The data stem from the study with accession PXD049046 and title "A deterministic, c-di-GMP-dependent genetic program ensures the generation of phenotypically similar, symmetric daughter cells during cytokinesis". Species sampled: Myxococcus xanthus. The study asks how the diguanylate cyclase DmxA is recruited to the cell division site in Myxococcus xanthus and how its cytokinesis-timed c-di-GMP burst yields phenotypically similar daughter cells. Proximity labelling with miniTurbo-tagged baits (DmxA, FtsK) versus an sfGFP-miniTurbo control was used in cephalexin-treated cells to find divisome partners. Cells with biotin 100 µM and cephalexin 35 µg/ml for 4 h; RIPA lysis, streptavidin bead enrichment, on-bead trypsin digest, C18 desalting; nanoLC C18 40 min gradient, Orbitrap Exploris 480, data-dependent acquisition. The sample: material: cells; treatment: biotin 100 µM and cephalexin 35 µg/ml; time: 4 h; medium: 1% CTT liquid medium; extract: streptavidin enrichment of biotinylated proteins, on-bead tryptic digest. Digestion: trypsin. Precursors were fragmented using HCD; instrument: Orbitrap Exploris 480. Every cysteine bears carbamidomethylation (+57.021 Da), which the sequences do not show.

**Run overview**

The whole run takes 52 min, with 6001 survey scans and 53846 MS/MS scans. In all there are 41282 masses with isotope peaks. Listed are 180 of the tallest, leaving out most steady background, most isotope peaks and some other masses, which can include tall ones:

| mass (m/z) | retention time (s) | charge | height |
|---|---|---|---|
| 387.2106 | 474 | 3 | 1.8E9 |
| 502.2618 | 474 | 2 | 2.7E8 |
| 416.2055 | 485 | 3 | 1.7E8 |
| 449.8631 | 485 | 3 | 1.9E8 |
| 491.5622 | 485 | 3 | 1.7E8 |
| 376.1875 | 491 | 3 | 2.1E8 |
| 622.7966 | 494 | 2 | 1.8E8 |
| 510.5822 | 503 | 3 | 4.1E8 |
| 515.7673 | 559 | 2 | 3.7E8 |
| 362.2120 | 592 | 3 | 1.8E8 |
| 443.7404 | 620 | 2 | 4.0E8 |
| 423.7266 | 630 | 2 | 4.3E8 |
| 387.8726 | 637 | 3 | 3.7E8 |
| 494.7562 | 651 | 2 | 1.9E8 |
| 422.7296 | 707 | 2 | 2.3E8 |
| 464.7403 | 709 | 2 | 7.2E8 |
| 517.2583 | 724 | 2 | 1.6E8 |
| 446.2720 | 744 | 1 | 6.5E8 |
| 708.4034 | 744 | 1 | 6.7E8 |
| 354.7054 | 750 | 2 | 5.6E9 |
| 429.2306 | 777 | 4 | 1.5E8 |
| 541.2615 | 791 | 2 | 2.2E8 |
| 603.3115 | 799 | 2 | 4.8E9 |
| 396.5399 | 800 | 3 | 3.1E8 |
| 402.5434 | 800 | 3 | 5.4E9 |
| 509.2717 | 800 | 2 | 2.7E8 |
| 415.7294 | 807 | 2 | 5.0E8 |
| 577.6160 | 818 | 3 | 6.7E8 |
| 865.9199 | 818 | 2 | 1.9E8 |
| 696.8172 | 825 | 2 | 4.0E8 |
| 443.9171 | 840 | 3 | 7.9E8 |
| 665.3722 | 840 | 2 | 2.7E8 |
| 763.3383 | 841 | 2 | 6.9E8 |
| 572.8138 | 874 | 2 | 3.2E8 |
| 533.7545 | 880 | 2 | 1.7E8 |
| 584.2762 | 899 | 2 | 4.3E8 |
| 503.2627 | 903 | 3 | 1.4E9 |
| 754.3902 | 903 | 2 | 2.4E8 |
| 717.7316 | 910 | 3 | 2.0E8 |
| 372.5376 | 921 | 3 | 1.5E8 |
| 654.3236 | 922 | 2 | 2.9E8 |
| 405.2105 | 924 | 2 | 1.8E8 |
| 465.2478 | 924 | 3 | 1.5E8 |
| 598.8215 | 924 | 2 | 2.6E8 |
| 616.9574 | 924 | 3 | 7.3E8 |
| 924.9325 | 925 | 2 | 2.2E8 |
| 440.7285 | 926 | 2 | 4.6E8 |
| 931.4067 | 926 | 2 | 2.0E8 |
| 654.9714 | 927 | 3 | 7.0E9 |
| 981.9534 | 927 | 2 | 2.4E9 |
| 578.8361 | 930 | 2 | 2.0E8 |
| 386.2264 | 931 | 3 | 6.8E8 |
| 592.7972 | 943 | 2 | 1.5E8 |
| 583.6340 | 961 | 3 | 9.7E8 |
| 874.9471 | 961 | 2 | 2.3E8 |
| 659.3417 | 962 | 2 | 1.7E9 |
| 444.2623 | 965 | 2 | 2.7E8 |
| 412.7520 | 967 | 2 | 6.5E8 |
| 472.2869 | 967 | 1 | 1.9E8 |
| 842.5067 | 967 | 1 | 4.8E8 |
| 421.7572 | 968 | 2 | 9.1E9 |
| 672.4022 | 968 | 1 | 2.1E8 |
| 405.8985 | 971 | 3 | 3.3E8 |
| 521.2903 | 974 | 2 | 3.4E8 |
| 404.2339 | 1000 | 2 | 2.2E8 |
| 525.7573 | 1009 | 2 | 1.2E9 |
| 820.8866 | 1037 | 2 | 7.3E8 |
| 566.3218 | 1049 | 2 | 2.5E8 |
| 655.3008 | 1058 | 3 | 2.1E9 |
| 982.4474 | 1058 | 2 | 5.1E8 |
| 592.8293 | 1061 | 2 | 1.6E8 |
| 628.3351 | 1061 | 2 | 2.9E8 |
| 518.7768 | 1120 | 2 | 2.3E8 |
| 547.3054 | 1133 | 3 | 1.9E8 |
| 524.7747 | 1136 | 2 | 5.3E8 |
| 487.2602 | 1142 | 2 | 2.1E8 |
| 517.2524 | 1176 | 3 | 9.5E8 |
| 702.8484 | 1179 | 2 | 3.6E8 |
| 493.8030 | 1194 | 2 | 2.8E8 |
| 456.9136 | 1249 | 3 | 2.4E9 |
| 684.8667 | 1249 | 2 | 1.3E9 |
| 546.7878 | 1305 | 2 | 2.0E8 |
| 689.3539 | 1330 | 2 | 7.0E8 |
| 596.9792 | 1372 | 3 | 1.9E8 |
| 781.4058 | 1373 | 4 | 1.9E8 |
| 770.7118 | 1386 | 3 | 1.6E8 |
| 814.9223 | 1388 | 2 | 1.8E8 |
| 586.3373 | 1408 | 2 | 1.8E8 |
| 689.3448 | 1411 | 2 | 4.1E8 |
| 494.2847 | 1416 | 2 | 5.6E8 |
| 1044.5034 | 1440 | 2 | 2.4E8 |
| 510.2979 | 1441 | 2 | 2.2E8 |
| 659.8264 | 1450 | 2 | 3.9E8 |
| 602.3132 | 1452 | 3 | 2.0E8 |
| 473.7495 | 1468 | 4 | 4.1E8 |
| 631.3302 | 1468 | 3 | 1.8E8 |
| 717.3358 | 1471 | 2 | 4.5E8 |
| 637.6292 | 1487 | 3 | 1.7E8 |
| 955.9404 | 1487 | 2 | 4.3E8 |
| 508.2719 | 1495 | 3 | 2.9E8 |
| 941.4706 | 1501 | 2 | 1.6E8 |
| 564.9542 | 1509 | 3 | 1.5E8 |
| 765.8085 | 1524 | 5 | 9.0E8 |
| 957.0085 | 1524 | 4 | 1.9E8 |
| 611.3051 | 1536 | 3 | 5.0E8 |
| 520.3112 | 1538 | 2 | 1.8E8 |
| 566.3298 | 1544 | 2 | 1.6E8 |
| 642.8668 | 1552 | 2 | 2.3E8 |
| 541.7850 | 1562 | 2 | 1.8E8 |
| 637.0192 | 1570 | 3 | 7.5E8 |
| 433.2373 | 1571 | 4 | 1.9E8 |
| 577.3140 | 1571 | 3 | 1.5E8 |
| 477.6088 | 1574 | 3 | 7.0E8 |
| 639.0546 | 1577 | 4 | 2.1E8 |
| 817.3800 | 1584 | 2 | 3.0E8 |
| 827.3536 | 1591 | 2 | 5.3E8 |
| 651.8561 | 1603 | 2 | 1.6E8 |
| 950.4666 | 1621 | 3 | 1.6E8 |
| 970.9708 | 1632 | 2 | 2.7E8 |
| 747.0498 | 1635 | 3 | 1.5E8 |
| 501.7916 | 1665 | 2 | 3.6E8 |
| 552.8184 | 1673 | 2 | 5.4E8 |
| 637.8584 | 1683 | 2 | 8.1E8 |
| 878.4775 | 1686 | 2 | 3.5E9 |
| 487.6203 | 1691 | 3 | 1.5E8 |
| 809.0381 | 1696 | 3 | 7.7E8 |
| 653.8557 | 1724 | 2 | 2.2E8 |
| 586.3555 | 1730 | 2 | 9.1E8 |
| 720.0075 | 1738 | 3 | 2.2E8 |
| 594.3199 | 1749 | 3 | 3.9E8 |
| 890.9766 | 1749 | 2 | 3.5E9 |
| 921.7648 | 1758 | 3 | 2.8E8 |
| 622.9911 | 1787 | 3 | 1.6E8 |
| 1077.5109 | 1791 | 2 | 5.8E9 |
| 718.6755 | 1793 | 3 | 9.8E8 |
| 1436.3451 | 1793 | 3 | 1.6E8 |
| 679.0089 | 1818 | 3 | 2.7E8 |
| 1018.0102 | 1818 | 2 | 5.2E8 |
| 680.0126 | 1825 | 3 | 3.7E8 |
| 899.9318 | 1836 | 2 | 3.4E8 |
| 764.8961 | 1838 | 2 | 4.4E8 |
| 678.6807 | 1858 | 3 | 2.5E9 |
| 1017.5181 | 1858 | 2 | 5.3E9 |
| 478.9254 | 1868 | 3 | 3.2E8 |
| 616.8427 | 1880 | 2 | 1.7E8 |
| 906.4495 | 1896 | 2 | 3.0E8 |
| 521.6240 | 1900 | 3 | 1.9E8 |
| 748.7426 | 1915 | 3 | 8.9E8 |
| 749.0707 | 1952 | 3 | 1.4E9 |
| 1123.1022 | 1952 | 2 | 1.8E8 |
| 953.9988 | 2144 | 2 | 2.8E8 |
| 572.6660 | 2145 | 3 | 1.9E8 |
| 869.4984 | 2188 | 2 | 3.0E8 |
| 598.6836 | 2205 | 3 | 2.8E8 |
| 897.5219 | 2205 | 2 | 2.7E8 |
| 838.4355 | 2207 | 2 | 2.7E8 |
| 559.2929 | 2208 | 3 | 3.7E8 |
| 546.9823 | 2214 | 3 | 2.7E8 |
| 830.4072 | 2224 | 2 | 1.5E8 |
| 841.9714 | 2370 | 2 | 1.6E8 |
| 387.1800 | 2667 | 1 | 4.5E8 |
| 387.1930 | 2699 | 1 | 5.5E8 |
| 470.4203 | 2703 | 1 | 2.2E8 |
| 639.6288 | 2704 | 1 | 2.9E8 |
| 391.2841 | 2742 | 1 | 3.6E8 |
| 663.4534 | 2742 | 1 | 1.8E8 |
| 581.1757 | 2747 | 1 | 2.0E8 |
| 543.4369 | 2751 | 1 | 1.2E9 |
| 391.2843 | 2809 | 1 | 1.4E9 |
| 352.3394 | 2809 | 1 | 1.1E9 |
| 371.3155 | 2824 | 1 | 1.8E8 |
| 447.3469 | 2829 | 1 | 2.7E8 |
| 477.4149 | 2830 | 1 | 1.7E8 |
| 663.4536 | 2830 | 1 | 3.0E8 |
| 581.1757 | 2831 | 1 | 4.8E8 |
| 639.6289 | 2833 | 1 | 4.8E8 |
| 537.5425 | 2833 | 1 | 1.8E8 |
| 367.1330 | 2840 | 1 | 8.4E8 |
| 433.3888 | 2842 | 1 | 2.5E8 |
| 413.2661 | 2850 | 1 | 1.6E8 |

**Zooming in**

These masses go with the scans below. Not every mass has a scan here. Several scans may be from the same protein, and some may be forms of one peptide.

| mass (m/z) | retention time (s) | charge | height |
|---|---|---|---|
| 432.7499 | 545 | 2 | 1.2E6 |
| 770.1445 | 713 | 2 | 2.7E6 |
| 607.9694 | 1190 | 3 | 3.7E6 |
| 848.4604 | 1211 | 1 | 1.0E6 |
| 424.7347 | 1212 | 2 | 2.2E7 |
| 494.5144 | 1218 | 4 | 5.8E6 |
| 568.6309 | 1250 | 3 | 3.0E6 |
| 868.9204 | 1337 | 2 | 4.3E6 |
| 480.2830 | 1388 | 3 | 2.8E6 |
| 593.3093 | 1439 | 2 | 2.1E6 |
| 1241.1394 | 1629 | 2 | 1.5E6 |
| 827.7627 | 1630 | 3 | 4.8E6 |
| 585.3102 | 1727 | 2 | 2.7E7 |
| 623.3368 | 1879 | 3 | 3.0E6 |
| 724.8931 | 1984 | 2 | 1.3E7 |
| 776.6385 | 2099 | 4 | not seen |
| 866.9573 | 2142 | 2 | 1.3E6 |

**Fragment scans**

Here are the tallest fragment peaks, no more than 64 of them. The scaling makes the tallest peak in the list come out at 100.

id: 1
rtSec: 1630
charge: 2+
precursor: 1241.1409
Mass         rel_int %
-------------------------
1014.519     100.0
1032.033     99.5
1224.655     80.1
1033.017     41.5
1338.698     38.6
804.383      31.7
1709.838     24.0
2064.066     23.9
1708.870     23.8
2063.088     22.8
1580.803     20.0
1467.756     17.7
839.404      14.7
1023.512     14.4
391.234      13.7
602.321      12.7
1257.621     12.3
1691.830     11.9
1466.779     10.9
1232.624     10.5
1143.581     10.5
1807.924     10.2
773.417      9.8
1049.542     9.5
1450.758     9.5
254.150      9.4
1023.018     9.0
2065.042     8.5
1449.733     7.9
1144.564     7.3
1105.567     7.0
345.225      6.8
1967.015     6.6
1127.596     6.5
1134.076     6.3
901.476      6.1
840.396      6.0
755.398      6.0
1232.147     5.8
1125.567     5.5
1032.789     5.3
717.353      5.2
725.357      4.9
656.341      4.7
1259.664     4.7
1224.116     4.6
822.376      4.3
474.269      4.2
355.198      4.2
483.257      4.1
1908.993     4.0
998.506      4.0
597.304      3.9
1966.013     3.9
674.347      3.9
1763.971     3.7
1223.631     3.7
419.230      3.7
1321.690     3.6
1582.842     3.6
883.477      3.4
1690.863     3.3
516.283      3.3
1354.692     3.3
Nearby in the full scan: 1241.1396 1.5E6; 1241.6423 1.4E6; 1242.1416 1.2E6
Annotation:
- y3 +VAR, 345.225
- y4 +E, 474.269
- y5 +Q, 602.321
- y6 +D, 717.353
- y7 +S, 804.383
- y9 +PI, 1014.519
- y10 +L, 1127.596
- y11 +P, 1224.655
- y12 +N, 1338.698
- y13 +Q, 1466.779
- y14 +N, 1580.803
- y15 +Q, 1708.870
- y16 +V, 1807.924
- y17 +T, 1908.993
- y18 +G, 1966.013
- y19 +P, 2063.088
- y19 2+, 1032.033
- y20 2+ +F, 1105.567
- y21 2+ +G, 1134.076
- b4, 419.230
- b5 +P, 516.283
- b7 +GT, 674.347
- b8 +V, 773.417
- b9 +Q, 901.476
- b11 +NQ, 1143.581
- b12 +N, 1257.621
- b13 +P, 1354.692
- b14 +L, 1467.756
- y12-NH3, 1321.690
- y13-NH3 2+, 725.357
- y15-H2O, 1690.863
- y15-NH3, 1691.830
- y19-H2O 2+, 1023.018
- y19-NH3 2+, 1023.512
- b3-H2O, 254.150
- b7-H2O, 656.341
- b8-H2O, 755.398
- b9-H2O, 883.477
- b10-NH3, 998.506
- b11-H2O, 1125.567
- b14-H2O, 1449.733
- b14-NH3, 1450.758
- a4, 391.234
- parent-H2O 2+, 1232.147
- parent-NH3 2+, 1232.624
- internal-PGTV, 355.198
- internal-PGTVQ, 483.257
- y18 isotope, 1967.015
Best match: ITGFPGTVQNQNPLPISDQEVAR
Match confidence: 0.99

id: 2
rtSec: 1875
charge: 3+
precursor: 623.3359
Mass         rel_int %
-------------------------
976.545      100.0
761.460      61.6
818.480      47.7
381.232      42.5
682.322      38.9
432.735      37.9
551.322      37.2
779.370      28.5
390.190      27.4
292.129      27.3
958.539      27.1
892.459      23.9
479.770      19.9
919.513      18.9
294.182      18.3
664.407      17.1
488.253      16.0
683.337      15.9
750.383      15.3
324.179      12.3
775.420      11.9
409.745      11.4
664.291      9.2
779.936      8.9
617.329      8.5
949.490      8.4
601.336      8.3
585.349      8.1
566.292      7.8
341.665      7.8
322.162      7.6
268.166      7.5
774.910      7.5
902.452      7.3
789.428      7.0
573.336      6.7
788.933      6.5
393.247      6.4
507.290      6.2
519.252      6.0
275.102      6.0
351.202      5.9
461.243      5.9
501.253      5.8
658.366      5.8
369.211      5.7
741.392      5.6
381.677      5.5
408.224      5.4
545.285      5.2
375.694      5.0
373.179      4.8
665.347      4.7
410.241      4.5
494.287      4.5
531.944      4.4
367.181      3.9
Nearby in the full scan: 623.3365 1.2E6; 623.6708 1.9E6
Annotation:
- y2 +FK, 294.182
- y3 +V, 393.247
- y5 +GT, 551.322
- y6 +L, 664.407
- y7 +P, 761.460
- y7 2+, 381.232
- y8 +G, 818.480
- y8 2+, 409.745
- y9 +T, 919.513
- y10 +G, 976.545
- y15 2+, 788.933
- b2 +YQ, 292.129
- b5 +KFD, 682.322
- b5 2+, 341.665
- b6 +P, 779.370
- b6 2+, 390.190
- b7 +I, 892.459
- b8 +G, 949.490
- y10-H2O, 958.539
- y10-H2O 2+, 479.770
- y15-H2O 2+, 779.936
- b2-NH3, 275.102
- b6-NH3 2+, 381.677
- parent-H2O 3+, 617.329
- internal-PIG, 268.166
- internal-KFDP, 488.253
- y15 2+ isotope, 789.428
Best match: YQKFDPIGTGPLGTVFK
Match confidence: 0.99

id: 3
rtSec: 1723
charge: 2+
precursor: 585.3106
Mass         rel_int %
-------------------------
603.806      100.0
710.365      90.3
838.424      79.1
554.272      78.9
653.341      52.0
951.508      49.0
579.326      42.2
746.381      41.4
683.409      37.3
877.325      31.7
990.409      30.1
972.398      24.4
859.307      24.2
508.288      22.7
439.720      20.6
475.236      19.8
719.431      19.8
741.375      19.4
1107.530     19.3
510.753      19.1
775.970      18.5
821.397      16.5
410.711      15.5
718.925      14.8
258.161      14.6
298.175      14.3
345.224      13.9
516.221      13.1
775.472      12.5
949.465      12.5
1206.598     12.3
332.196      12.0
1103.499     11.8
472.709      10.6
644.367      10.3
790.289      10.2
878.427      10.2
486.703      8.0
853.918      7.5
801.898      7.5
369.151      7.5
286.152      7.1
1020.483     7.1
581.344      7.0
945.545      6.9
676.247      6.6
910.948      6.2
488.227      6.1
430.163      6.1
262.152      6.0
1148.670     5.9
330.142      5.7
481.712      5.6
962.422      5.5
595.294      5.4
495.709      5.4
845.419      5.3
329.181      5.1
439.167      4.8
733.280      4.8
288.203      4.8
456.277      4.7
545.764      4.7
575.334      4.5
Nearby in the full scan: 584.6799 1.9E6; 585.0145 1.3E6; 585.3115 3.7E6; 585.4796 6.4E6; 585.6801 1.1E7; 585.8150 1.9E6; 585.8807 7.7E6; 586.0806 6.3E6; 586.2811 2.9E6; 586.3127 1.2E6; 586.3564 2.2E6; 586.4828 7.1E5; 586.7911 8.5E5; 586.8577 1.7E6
Annotation:
- y2 +LR, 288.203
- y3 +G, 345.224
- y4 +Y, 508.288
- y5 +A, 579.326
- y6 +M, 710.365
- y7 +Q, 838.424
- y8 +L, 951.508
- b3 +AFL, 332.196
- y7-NH3, 821.397
Best match: AFLQMAYGLR
Match confidence: 0.99

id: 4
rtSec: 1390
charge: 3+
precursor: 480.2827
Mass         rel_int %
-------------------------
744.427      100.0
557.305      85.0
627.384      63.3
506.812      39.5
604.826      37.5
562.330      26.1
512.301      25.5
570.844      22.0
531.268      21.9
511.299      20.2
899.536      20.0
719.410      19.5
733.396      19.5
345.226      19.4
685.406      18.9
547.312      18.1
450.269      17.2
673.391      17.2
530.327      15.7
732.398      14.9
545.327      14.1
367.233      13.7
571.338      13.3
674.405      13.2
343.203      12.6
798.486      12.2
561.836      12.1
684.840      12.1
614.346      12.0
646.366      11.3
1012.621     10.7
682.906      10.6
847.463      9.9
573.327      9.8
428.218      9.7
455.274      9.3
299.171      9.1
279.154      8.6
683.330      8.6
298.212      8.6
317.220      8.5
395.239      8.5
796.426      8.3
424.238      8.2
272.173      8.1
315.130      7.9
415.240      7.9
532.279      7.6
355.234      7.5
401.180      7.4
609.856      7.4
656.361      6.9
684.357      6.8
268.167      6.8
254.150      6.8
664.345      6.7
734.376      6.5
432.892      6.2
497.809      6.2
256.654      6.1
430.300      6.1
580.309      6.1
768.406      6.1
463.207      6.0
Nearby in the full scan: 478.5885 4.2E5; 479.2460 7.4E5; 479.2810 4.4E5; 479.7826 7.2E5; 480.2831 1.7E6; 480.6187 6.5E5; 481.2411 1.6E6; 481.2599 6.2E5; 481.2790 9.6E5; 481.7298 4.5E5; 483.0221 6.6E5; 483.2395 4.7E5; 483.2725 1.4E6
Annotation:
- y3 +GLR, 345.226
- y5 +PD, 557.305
- y5 2+, 279.154
- y6 +K, 685.406
- y6 2+, 343.203
- y7 +L, 798.486
- y8 +T, 899.536
- y8 2+, 450.269
- y9 +L, 1012.621
- y9 2+, 506.812
- y10 2+ +Q, 570.844
- y11 2+ +L, 627.384
- b3 +GQL, 299.171
- y9-H2O 2+, 497.809
- y10-H2O 2+, 561.836
- y10-NH3 2+, 562.330
- y12-NH3 2+, 682.906
- internal-LQL, 355.234
Best match: GQLQLTLKPDGLR
Match confidence: 0.99

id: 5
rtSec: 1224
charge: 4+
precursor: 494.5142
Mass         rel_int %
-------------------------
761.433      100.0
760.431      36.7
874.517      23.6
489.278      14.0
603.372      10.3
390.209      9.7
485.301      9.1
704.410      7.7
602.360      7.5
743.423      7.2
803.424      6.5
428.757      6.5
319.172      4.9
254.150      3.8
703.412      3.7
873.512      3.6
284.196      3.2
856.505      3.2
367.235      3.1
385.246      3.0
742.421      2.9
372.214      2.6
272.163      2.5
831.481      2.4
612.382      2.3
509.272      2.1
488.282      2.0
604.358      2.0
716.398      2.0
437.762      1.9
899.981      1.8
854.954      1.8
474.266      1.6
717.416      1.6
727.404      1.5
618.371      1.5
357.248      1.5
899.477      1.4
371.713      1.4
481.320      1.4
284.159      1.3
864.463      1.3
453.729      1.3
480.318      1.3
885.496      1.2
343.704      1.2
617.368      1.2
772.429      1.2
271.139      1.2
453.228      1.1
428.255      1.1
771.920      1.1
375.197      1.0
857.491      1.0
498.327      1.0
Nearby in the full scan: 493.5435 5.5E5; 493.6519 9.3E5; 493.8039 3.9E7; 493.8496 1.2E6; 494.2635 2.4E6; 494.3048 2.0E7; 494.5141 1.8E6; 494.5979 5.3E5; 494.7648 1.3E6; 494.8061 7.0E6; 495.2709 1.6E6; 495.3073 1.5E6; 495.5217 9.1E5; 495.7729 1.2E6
Annotation: no ion series assigned
Best match: unassigned
Seems to contain ions of: ILGTLVAGSR, charge 2, m/z 493.80; its peaks: b3 284.196, y3 319.172, b4 385.246, y4 390.209, y5 489.278, b5 498.327, y6 602.360, y7 703.412, y8 760.431, y9 873.512

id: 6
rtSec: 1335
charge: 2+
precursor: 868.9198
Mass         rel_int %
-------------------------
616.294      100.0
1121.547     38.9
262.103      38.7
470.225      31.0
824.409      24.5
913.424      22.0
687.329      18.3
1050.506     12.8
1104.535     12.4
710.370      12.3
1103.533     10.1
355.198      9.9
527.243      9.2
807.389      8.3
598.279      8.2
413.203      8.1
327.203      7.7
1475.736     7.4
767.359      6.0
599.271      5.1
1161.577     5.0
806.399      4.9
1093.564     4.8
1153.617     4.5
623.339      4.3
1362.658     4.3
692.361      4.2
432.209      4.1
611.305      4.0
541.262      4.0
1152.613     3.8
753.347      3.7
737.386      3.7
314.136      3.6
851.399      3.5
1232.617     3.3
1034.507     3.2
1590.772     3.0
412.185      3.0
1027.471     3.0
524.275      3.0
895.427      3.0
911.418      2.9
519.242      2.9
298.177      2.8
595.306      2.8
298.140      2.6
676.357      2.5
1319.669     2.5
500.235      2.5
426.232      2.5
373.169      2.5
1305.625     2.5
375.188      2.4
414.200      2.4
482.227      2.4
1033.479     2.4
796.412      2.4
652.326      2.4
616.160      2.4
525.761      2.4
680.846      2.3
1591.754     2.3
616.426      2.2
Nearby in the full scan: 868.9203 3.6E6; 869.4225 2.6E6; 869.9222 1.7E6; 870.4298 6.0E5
Annotation:
- y2 +DQ, 262.103
- y3 +L, 375.188
- y4 +G, 432.209
- y5 +S, 519.242
- y6 +P, 616.294
- y7 +A, 687.329
- y9 +PE, 913.424
- y10 +N, 1027.471
- b3 +SPL, 298.177
- b6 +PSE, 611.305
- b7 +V, 710.370
- b8 +N, 824.409
- b10 +PE, 1050.506
- b11 +A, 1121.547
- b13 +PS, 1305.625
- b14 +G, 1362.658
- b15 +L, 1475.736
- b16 +D, 1590.772
- y4-H2O, 414.200
- y6-H2O, 598.279
- y6-NH3, 599.271
- y9-H2O, 895.427
- b7-H2O, 692.361
- b8-H2O, 806.399
- b8-NH3, 807.389
- b10-NH3, 1033.479
- b11-H2O, 1103.533
- b11-NH3, 1104.535
- internal-PEA, 298.140
- internal-PSE, 314.136
- internal-PSGL, 355.198
- internal-SGLD, 373.169
- internal-NPEA, 412.185
- internal-PSEV, 413.203
- internal-PSGLD, 470.225
- internal-PEAPS, 482.227
- internal-PLPSE, 524.275
- internal-PSEVN, 527.243
- internal-PLPSEV, 623.339
Best match: SPLPSEVNPEAPSGLDQ
Match confidence: 0.99

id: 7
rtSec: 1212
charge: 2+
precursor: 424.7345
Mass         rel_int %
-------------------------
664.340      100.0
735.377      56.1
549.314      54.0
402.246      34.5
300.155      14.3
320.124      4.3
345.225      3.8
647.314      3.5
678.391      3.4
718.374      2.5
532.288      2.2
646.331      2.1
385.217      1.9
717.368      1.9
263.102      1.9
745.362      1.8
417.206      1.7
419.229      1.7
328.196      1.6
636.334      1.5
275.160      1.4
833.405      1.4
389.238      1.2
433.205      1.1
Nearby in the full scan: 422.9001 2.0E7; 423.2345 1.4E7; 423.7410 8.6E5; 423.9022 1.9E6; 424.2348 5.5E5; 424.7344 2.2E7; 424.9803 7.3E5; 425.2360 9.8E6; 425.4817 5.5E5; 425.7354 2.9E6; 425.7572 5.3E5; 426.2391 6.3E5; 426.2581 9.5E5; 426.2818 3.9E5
Annotation:
- y3 +LGR, 345.225
- y4 +G, 402.246
- y5 +F, 549.314
- y5 2+, 275.160
- y6 +D, 664.340
- y7 +A, 735.377
- b3 +LAD, 300.155
- y3-NH3, 328.196
- y4-NH3, 385.217
- y5-NH3, 532.288
- y6-H2O, 646.331
- y6-NH3, 647.314
- y7-H2O, 717.368
- internal-DF, 263.102
- internal-DFG, 320.124
- internal-DFGL, 433.205
Best match: LADFGLGR
Match confidence: 0.95

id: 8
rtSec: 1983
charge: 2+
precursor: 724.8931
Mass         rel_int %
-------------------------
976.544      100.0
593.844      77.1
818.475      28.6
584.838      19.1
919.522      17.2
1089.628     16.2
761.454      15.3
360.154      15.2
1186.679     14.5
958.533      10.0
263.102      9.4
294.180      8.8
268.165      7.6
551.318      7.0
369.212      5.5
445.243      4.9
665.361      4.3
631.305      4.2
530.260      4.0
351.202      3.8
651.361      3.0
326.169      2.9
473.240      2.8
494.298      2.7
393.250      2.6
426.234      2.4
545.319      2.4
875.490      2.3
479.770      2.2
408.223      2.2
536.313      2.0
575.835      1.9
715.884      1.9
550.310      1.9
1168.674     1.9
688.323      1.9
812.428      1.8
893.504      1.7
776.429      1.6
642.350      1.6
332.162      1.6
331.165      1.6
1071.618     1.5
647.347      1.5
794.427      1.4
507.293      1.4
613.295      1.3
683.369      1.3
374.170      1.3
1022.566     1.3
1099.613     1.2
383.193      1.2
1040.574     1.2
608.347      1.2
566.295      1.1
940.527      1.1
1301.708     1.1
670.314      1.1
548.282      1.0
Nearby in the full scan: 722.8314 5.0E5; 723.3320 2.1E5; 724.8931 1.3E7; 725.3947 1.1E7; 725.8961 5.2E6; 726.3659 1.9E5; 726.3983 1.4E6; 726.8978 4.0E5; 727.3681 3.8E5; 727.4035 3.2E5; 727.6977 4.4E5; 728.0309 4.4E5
Against scan 2, this peptide measures about 419.21 Da lighter. The peaks in common include that scan's y2, y3, y5, y7, y8, y9 and y10. Moved by the same mass: scan 2's b5 to 263.102 (b2 here), b6 to 360.154 (b3 here), b7 to 473.240 (b4 here).
Annotation:
- y2 +FK, 294.180
- y3 +V, 393.250
- y4 +T, 494.298
- y5 +G, 551.318
- y7 +PL, 761.454
- y8 +G, 818.475
- y9 +T, 919.522
- y10 +G, 976.544
- y11 +I, 1089.628
- y11 2+, 545.319
- y12 +P, 1186.679
- y12 2+, 593.844
- y13 +D, 1301.708
- y13 2+, 651.361
- b2 +FD, 263.102
- b3 +P, 360.154
- b4 +I, 473.240
- b5 +G, 530.260
- b6 +T, 631.305
- b7 +G, 688.323
- y10-H2O, 958.533
- y10-H2O 2+, 479.770
- y11-H2O, 1071.618
- y11-H2O 2+, 536.313
- y12-H2O, 1168.674
- y12-H2O 2+, 584.838
- y13-H2O 2+, 642.350
- b6-H2O, 613.295
- b7-H2O, 670.314
- a3, 332.162
- a4, 445.243
- parent-H2O 2+, 715.884
- internal-PIG, 268.165
- internal-DPI, 326.169
- internal-PIGT, 369.212
- internal-DPIG, 383.193
- internal-PIGTG, 426.234
Best match: FDPIGTGPLGTVFK
Match confidence: 0.99

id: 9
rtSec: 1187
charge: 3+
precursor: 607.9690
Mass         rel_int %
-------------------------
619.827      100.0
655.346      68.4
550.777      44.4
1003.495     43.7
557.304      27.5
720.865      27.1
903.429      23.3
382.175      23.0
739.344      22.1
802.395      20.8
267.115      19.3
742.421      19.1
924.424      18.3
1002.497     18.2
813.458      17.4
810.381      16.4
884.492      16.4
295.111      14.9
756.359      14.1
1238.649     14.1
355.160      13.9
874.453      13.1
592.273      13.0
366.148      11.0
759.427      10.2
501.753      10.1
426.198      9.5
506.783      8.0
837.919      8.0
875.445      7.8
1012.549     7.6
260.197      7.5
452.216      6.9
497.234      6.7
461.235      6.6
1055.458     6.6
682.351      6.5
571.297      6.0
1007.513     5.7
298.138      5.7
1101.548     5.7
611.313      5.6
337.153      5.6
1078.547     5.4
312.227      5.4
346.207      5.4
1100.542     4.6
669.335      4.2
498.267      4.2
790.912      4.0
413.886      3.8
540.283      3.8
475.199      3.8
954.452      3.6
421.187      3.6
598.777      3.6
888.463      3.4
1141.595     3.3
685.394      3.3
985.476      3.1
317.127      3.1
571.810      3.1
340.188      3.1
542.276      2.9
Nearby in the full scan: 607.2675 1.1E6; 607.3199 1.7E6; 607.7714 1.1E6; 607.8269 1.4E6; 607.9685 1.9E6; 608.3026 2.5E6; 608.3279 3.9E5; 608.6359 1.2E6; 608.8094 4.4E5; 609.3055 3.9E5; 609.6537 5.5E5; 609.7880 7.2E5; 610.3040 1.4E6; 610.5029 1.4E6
Annotation:
- y5, 557.304
- y6 +K, 685.394
- y7 +G, 742.421
- y8 +A, 813.458
- y9 +A, 884.492
- y10 +Q, 1012.549
- y10 2+, 506.783
- y11 +E, 1141.595
- y11 2+, 571.297
- y12 +P, 1238.649
- y12 2+, 619.827
- y13 2+ +A, 655.346
- y14 2+ +M, 720.865
- y15 2+ +Y, 802.395
- y16 2+ +A, 837.919
- b3 +FAY, 382.175
- y5-NH3, 540.283
- y10-NH3 2+, 498.267
- y12-NH3 2+, 611.313
- internal-YM-CO, 267.115
- internal-YM, 295.111
- internal-APE, 298.138
- internal-PEQ, 355.160
- internal-AYM, 366.148
- internal-APEQ, 426.198
- internal-PEQAA, 497.234
Best match: FAYMAPEQAAGKPLDGR
Match confidence: 0.99
Likely interfering peptide: SAMNAFMDAQK, charge 2, m/z 607.27; its peaks: y3 346.207, y4 461.235, b5 475.199, y5 592.273, y6 739.344, y7 810.381, y8 924.424, y9 1055.458

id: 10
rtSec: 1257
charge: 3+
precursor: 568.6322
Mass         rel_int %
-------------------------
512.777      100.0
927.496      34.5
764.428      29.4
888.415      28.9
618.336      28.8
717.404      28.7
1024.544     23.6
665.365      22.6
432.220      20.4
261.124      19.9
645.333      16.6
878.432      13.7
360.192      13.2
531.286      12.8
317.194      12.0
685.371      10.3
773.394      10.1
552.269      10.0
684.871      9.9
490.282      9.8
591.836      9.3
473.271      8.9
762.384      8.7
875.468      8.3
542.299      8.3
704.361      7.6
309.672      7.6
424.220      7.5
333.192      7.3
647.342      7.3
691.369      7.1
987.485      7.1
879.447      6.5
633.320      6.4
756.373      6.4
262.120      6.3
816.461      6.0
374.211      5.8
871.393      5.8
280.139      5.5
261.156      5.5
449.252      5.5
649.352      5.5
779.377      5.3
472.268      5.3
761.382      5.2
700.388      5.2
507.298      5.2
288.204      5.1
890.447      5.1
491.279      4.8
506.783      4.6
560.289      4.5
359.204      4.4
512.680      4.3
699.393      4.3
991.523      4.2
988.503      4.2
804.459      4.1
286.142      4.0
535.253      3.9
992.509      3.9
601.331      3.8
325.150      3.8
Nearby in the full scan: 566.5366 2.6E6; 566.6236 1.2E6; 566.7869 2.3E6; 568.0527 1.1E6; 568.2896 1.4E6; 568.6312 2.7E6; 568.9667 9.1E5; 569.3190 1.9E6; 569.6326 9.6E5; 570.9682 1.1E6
Annotation:
- y3 +AAR, 317.194
- y4 +D, 432.220
- y5 +V, 531.286
- y6 +N, 645.333
- y7 +Q, 773.394
- y8 +D, 888.415
- y9 +V, 987.485
- b5, 490.282
- b6 +Q, 618.336
- b6 2+, 309.672
- b7 +V, 717.404
- b7 2+, 359.204
- b8 +V, 816.461
- y7-NH3, 756.373
- y8-NH3, 871.393
- b5-H2O, 472.268
- b7-H2O, 699.393
- b7-NH3, 700.388
- internal-VDA, 286.142
Best match: HPGVVQVVDQNVDAAR
Match confidence: 0.99

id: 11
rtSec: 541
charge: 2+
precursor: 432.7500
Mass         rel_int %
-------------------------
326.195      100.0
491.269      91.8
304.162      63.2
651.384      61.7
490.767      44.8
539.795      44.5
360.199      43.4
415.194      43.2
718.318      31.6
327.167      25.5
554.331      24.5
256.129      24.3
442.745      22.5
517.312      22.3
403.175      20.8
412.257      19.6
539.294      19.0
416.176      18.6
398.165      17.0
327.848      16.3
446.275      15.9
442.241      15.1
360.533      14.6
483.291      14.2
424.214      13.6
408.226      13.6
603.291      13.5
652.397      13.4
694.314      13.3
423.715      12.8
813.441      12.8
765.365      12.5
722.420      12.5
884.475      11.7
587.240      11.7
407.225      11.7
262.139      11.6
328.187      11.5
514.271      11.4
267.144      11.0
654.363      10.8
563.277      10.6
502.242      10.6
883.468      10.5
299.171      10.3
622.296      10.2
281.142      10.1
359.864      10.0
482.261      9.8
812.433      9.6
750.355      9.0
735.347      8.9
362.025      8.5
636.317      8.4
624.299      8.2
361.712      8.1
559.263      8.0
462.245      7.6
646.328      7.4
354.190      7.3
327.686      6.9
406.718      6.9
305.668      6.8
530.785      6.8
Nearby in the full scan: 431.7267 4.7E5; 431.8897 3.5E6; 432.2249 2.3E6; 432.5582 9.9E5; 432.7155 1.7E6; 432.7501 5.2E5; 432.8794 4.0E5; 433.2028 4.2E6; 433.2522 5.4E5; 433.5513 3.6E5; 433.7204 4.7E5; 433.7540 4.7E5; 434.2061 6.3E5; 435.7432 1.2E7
Annotation:
- y4, 412.257
- y5 +A, 483.291
- y6 +A, 554.331
- y7 +P, 651.384
- y7 2+, 326.195
- y8 +A, 722.420
- y8 2+, 361.712
Best match: AAAPAAPAPK
Match confidence: 0.99

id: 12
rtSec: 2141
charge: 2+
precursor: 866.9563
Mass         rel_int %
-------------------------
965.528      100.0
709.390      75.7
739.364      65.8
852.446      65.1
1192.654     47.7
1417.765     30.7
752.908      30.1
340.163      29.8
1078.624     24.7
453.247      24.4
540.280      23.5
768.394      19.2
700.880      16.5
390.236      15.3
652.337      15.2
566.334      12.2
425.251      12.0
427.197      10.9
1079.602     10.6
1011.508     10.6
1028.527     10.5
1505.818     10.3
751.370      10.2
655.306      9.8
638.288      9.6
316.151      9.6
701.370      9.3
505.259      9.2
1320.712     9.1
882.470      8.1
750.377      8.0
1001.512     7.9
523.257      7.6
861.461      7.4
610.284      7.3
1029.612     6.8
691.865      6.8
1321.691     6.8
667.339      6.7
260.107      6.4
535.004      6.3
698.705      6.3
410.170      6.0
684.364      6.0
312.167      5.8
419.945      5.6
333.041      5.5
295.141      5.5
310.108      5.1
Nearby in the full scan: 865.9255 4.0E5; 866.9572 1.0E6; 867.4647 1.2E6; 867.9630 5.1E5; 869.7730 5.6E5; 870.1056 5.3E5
Annotation:
- y4, 390.236
- y5 +D, 505.259
- y6 +F, 652.337
- y7 +S, 739.364
- y8 +I, 852.446
- y9 +L, 965.528
- y10 +I, 1078.624
- y11 +N, 1192.654
- y12 +Q, 1320.712
- y13 +P, 1417.765
- y13 2+, 709.390
- y14 2+ +S, 752.908
- b3 +DIS, 316.151
- b6 +PQN, 655.306
- b7 +I, 768.394
- y13-NH3 2+, 700.880
- b5-H2O, 523.257
- b6-NH3, 638.288
- b7-H2O, 750.377
- b7-NH3, 751.370
- internal-PQN, 340.163
- internal-SPQN, 427.197
- internal-PQNI, 453.247
- internal-PQNIL, 566.334
Best match: DISPQNILISFDGSVK
Match confidence: 0.99

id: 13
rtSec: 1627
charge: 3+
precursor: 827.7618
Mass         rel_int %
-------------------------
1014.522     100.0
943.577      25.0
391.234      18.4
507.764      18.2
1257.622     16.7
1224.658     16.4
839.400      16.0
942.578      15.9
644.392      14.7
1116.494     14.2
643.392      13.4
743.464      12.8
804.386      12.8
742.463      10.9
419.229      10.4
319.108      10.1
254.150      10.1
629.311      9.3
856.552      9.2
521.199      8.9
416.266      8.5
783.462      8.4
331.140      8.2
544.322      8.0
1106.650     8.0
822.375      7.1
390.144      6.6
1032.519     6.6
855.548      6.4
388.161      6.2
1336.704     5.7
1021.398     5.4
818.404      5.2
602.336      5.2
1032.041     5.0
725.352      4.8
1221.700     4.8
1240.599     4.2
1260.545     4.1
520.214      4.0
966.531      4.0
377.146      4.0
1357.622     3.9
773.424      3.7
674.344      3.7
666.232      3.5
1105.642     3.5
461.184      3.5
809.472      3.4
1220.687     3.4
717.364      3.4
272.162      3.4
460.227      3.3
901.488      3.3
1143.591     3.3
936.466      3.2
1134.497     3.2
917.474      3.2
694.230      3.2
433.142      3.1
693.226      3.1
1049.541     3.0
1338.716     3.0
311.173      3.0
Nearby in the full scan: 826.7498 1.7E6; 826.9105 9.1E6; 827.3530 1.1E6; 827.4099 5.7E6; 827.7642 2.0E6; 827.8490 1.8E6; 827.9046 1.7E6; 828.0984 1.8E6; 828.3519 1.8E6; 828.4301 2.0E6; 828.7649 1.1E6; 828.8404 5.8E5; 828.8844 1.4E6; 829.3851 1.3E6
The same neutral mass as scan 1, at another charge and at about the same time. Shared peaks include that scan's b11, b12, y6, y7, y9, y11, y12 and y19 2+.
Annotation:
- y5, 602.336
- y6 +D, 717.364
- y7 +S, 804.386
- y8 +I, 917.474
- y9 +P, 1014.522
- y9 2+, 507.764
- y11 +PL, 1224.658
- y12 +N, 1338.716
- y19 2+, 1032.041
- b3 +ITG, 272.162
- b4 +F, 419.229
- b7 +PGT, 674.344
- b8 +V, 773.424
- b9 +Q, 901.488
- b11 +NQ, 1143.591
- b12 +N, 1257.622
- b3-H2O, 254.150
- b12-NH3, 1240.599
- a4, 391.234
Best match: ITGFPGTVQNQNPLPISDQEVAR
Match confidence: 0.99
Likely interfering peptide: MGEDNYSLVVQGLAR, charge 2, m/z 826.41; its peaks: y4 416.266, b4 433.142, y5 544.322, y6 643.392, y7 742.463, y8 855.548, y9 942.578, y10 1105.642

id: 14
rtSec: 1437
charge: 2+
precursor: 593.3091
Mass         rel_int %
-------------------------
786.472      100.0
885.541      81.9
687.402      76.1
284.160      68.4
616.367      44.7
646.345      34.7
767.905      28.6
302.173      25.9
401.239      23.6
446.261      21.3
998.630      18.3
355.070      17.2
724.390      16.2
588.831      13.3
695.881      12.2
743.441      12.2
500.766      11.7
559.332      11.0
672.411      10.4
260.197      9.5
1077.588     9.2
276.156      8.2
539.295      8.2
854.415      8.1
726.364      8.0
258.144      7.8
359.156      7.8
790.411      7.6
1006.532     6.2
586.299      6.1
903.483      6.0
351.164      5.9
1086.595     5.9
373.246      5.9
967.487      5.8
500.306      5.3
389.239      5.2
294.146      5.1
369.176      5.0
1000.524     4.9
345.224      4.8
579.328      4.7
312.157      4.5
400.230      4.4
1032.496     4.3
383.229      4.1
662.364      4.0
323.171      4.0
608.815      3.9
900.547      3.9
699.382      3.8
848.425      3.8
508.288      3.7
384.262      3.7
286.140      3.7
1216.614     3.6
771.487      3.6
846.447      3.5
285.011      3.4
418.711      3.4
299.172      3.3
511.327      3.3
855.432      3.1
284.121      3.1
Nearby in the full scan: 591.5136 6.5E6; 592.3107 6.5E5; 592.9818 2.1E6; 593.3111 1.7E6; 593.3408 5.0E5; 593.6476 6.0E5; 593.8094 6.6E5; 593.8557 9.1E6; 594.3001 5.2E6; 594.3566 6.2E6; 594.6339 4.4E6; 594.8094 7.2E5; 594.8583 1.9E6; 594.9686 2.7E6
Compared with scan 3, the neutral mass is about 16.00 Da heavier. Recurring here: scan 3's y3, y4 and y5. Shifted by that mass: that scan's y6 to 726.364, y7 to 854.415, y8 to 967.487.
Annotation:
- y3 +GLR, 345.224
- y4 +Y, 508.288
- y5 +A, 579.328
- y6 +M(+15.99), 726.364
- y7 +Q, 854.415
- y8 +L, 967.487
- y6-CH4SO, 662.364
Best match: AFLQM(+15.99)AYGLR
Match confidence: 0.90
Likely interfering peptide: STIVVAGIGIEK, charge 2, m/z 593.86; its peaks: y2 276.156, b3 302.173, y3 389.239, b4 401.239, y4 446.261, b5 500.306, y6 616.367, y7 687.402, y8 786.472, y9 885.541, y10 998.630

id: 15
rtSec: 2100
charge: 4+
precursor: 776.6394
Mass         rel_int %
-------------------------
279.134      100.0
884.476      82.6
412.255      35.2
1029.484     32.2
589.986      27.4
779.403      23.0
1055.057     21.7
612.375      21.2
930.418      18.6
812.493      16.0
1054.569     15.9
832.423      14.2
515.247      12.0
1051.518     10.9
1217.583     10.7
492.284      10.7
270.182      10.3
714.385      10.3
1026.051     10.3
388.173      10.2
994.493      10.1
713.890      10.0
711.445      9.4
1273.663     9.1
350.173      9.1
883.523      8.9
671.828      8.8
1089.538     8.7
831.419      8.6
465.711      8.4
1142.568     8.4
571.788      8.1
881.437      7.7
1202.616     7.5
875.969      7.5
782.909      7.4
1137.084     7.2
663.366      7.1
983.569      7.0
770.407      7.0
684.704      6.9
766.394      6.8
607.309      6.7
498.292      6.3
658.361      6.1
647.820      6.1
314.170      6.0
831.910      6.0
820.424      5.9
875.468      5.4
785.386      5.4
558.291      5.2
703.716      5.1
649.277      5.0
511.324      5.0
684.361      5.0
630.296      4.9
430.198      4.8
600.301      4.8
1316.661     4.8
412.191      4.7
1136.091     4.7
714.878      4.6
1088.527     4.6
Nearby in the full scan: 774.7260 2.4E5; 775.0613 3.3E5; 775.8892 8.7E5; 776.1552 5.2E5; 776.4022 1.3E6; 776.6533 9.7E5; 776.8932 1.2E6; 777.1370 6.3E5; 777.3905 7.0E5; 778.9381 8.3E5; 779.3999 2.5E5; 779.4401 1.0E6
Annotation: no ion series assigned
Best match: unidentified

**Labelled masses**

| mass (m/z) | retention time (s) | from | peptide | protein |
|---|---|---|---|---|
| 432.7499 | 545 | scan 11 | AAAPAAPAPK | Serine-threonine protein kinase (Q1DDC5) |
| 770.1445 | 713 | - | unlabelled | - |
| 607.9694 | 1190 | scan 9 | FAYMAPEQAAGKPLDGR | Protein kinase (A0AAE6FYS5) |
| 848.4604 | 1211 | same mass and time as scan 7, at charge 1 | LADFGLGR | Serine-threonine protein kinase (Q1DDC5) |
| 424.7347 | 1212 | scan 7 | LADFGLGR | Serine-threonine protein kinase (Q1DDC5) |
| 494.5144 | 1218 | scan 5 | unlabelled | - |
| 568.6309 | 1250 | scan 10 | HPGVVQVVDQNVDAAR | Serine-threonine protein kinase (Q1DDC5) |
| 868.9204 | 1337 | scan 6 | SPLPSEVNPEAPSGLDQ | Serine-threonine protein kinase (Q1DDC5) |
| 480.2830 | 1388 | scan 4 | GQLQLTLKPDGLR | Protein kinase (A0AAE6FYS5) |
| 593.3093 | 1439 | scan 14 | AFLQM(+15.99)AYGLR | Serine-threonine protein kinase (Q1DDC5) |
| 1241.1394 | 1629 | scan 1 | ITGFPGTVQNQNPLPISDQEVAR | nusG |
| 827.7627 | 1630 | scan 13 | ITGFPGTVQNQNPLPISDQEVAR | nusG |
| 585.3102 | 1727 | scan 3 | AFLQMAYGLR | Serine-threonine protein kinase (Q1DDC5) |
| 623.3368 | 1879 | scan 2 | YQKFDPIGTGPLGTVFK | Serine-threonine protein kinase (Q1DDC5) |
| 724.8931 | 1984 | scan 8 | FDPIGTGPLGTVFK | Serine-threonine protein kinase (Q1DDC5) |
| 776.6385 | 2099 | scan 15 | unlabelled | - |
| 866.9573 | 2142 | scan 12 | DISPQNILISFDGSVK | Protein kinase (A0AAE6FYS5) |

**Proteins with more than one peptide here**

- Scans 2, 3, 6, 7, 8, 10, 11 and 14: 7 peptides of Serine-threonine protein kinase (MXAN_1088, Q1DDC5). These scans cover residues 222-231, 239-255, 301-316, 348-357, 384-391 and 452-468 of its 516 residues.
- Scans 4, 9 and 12: 3 peptides of Protein kinase (BHS09_12420, A0AAE6FYS5). These scans cover residues 147-162, 187-203 and 690-702 of its 767 residues.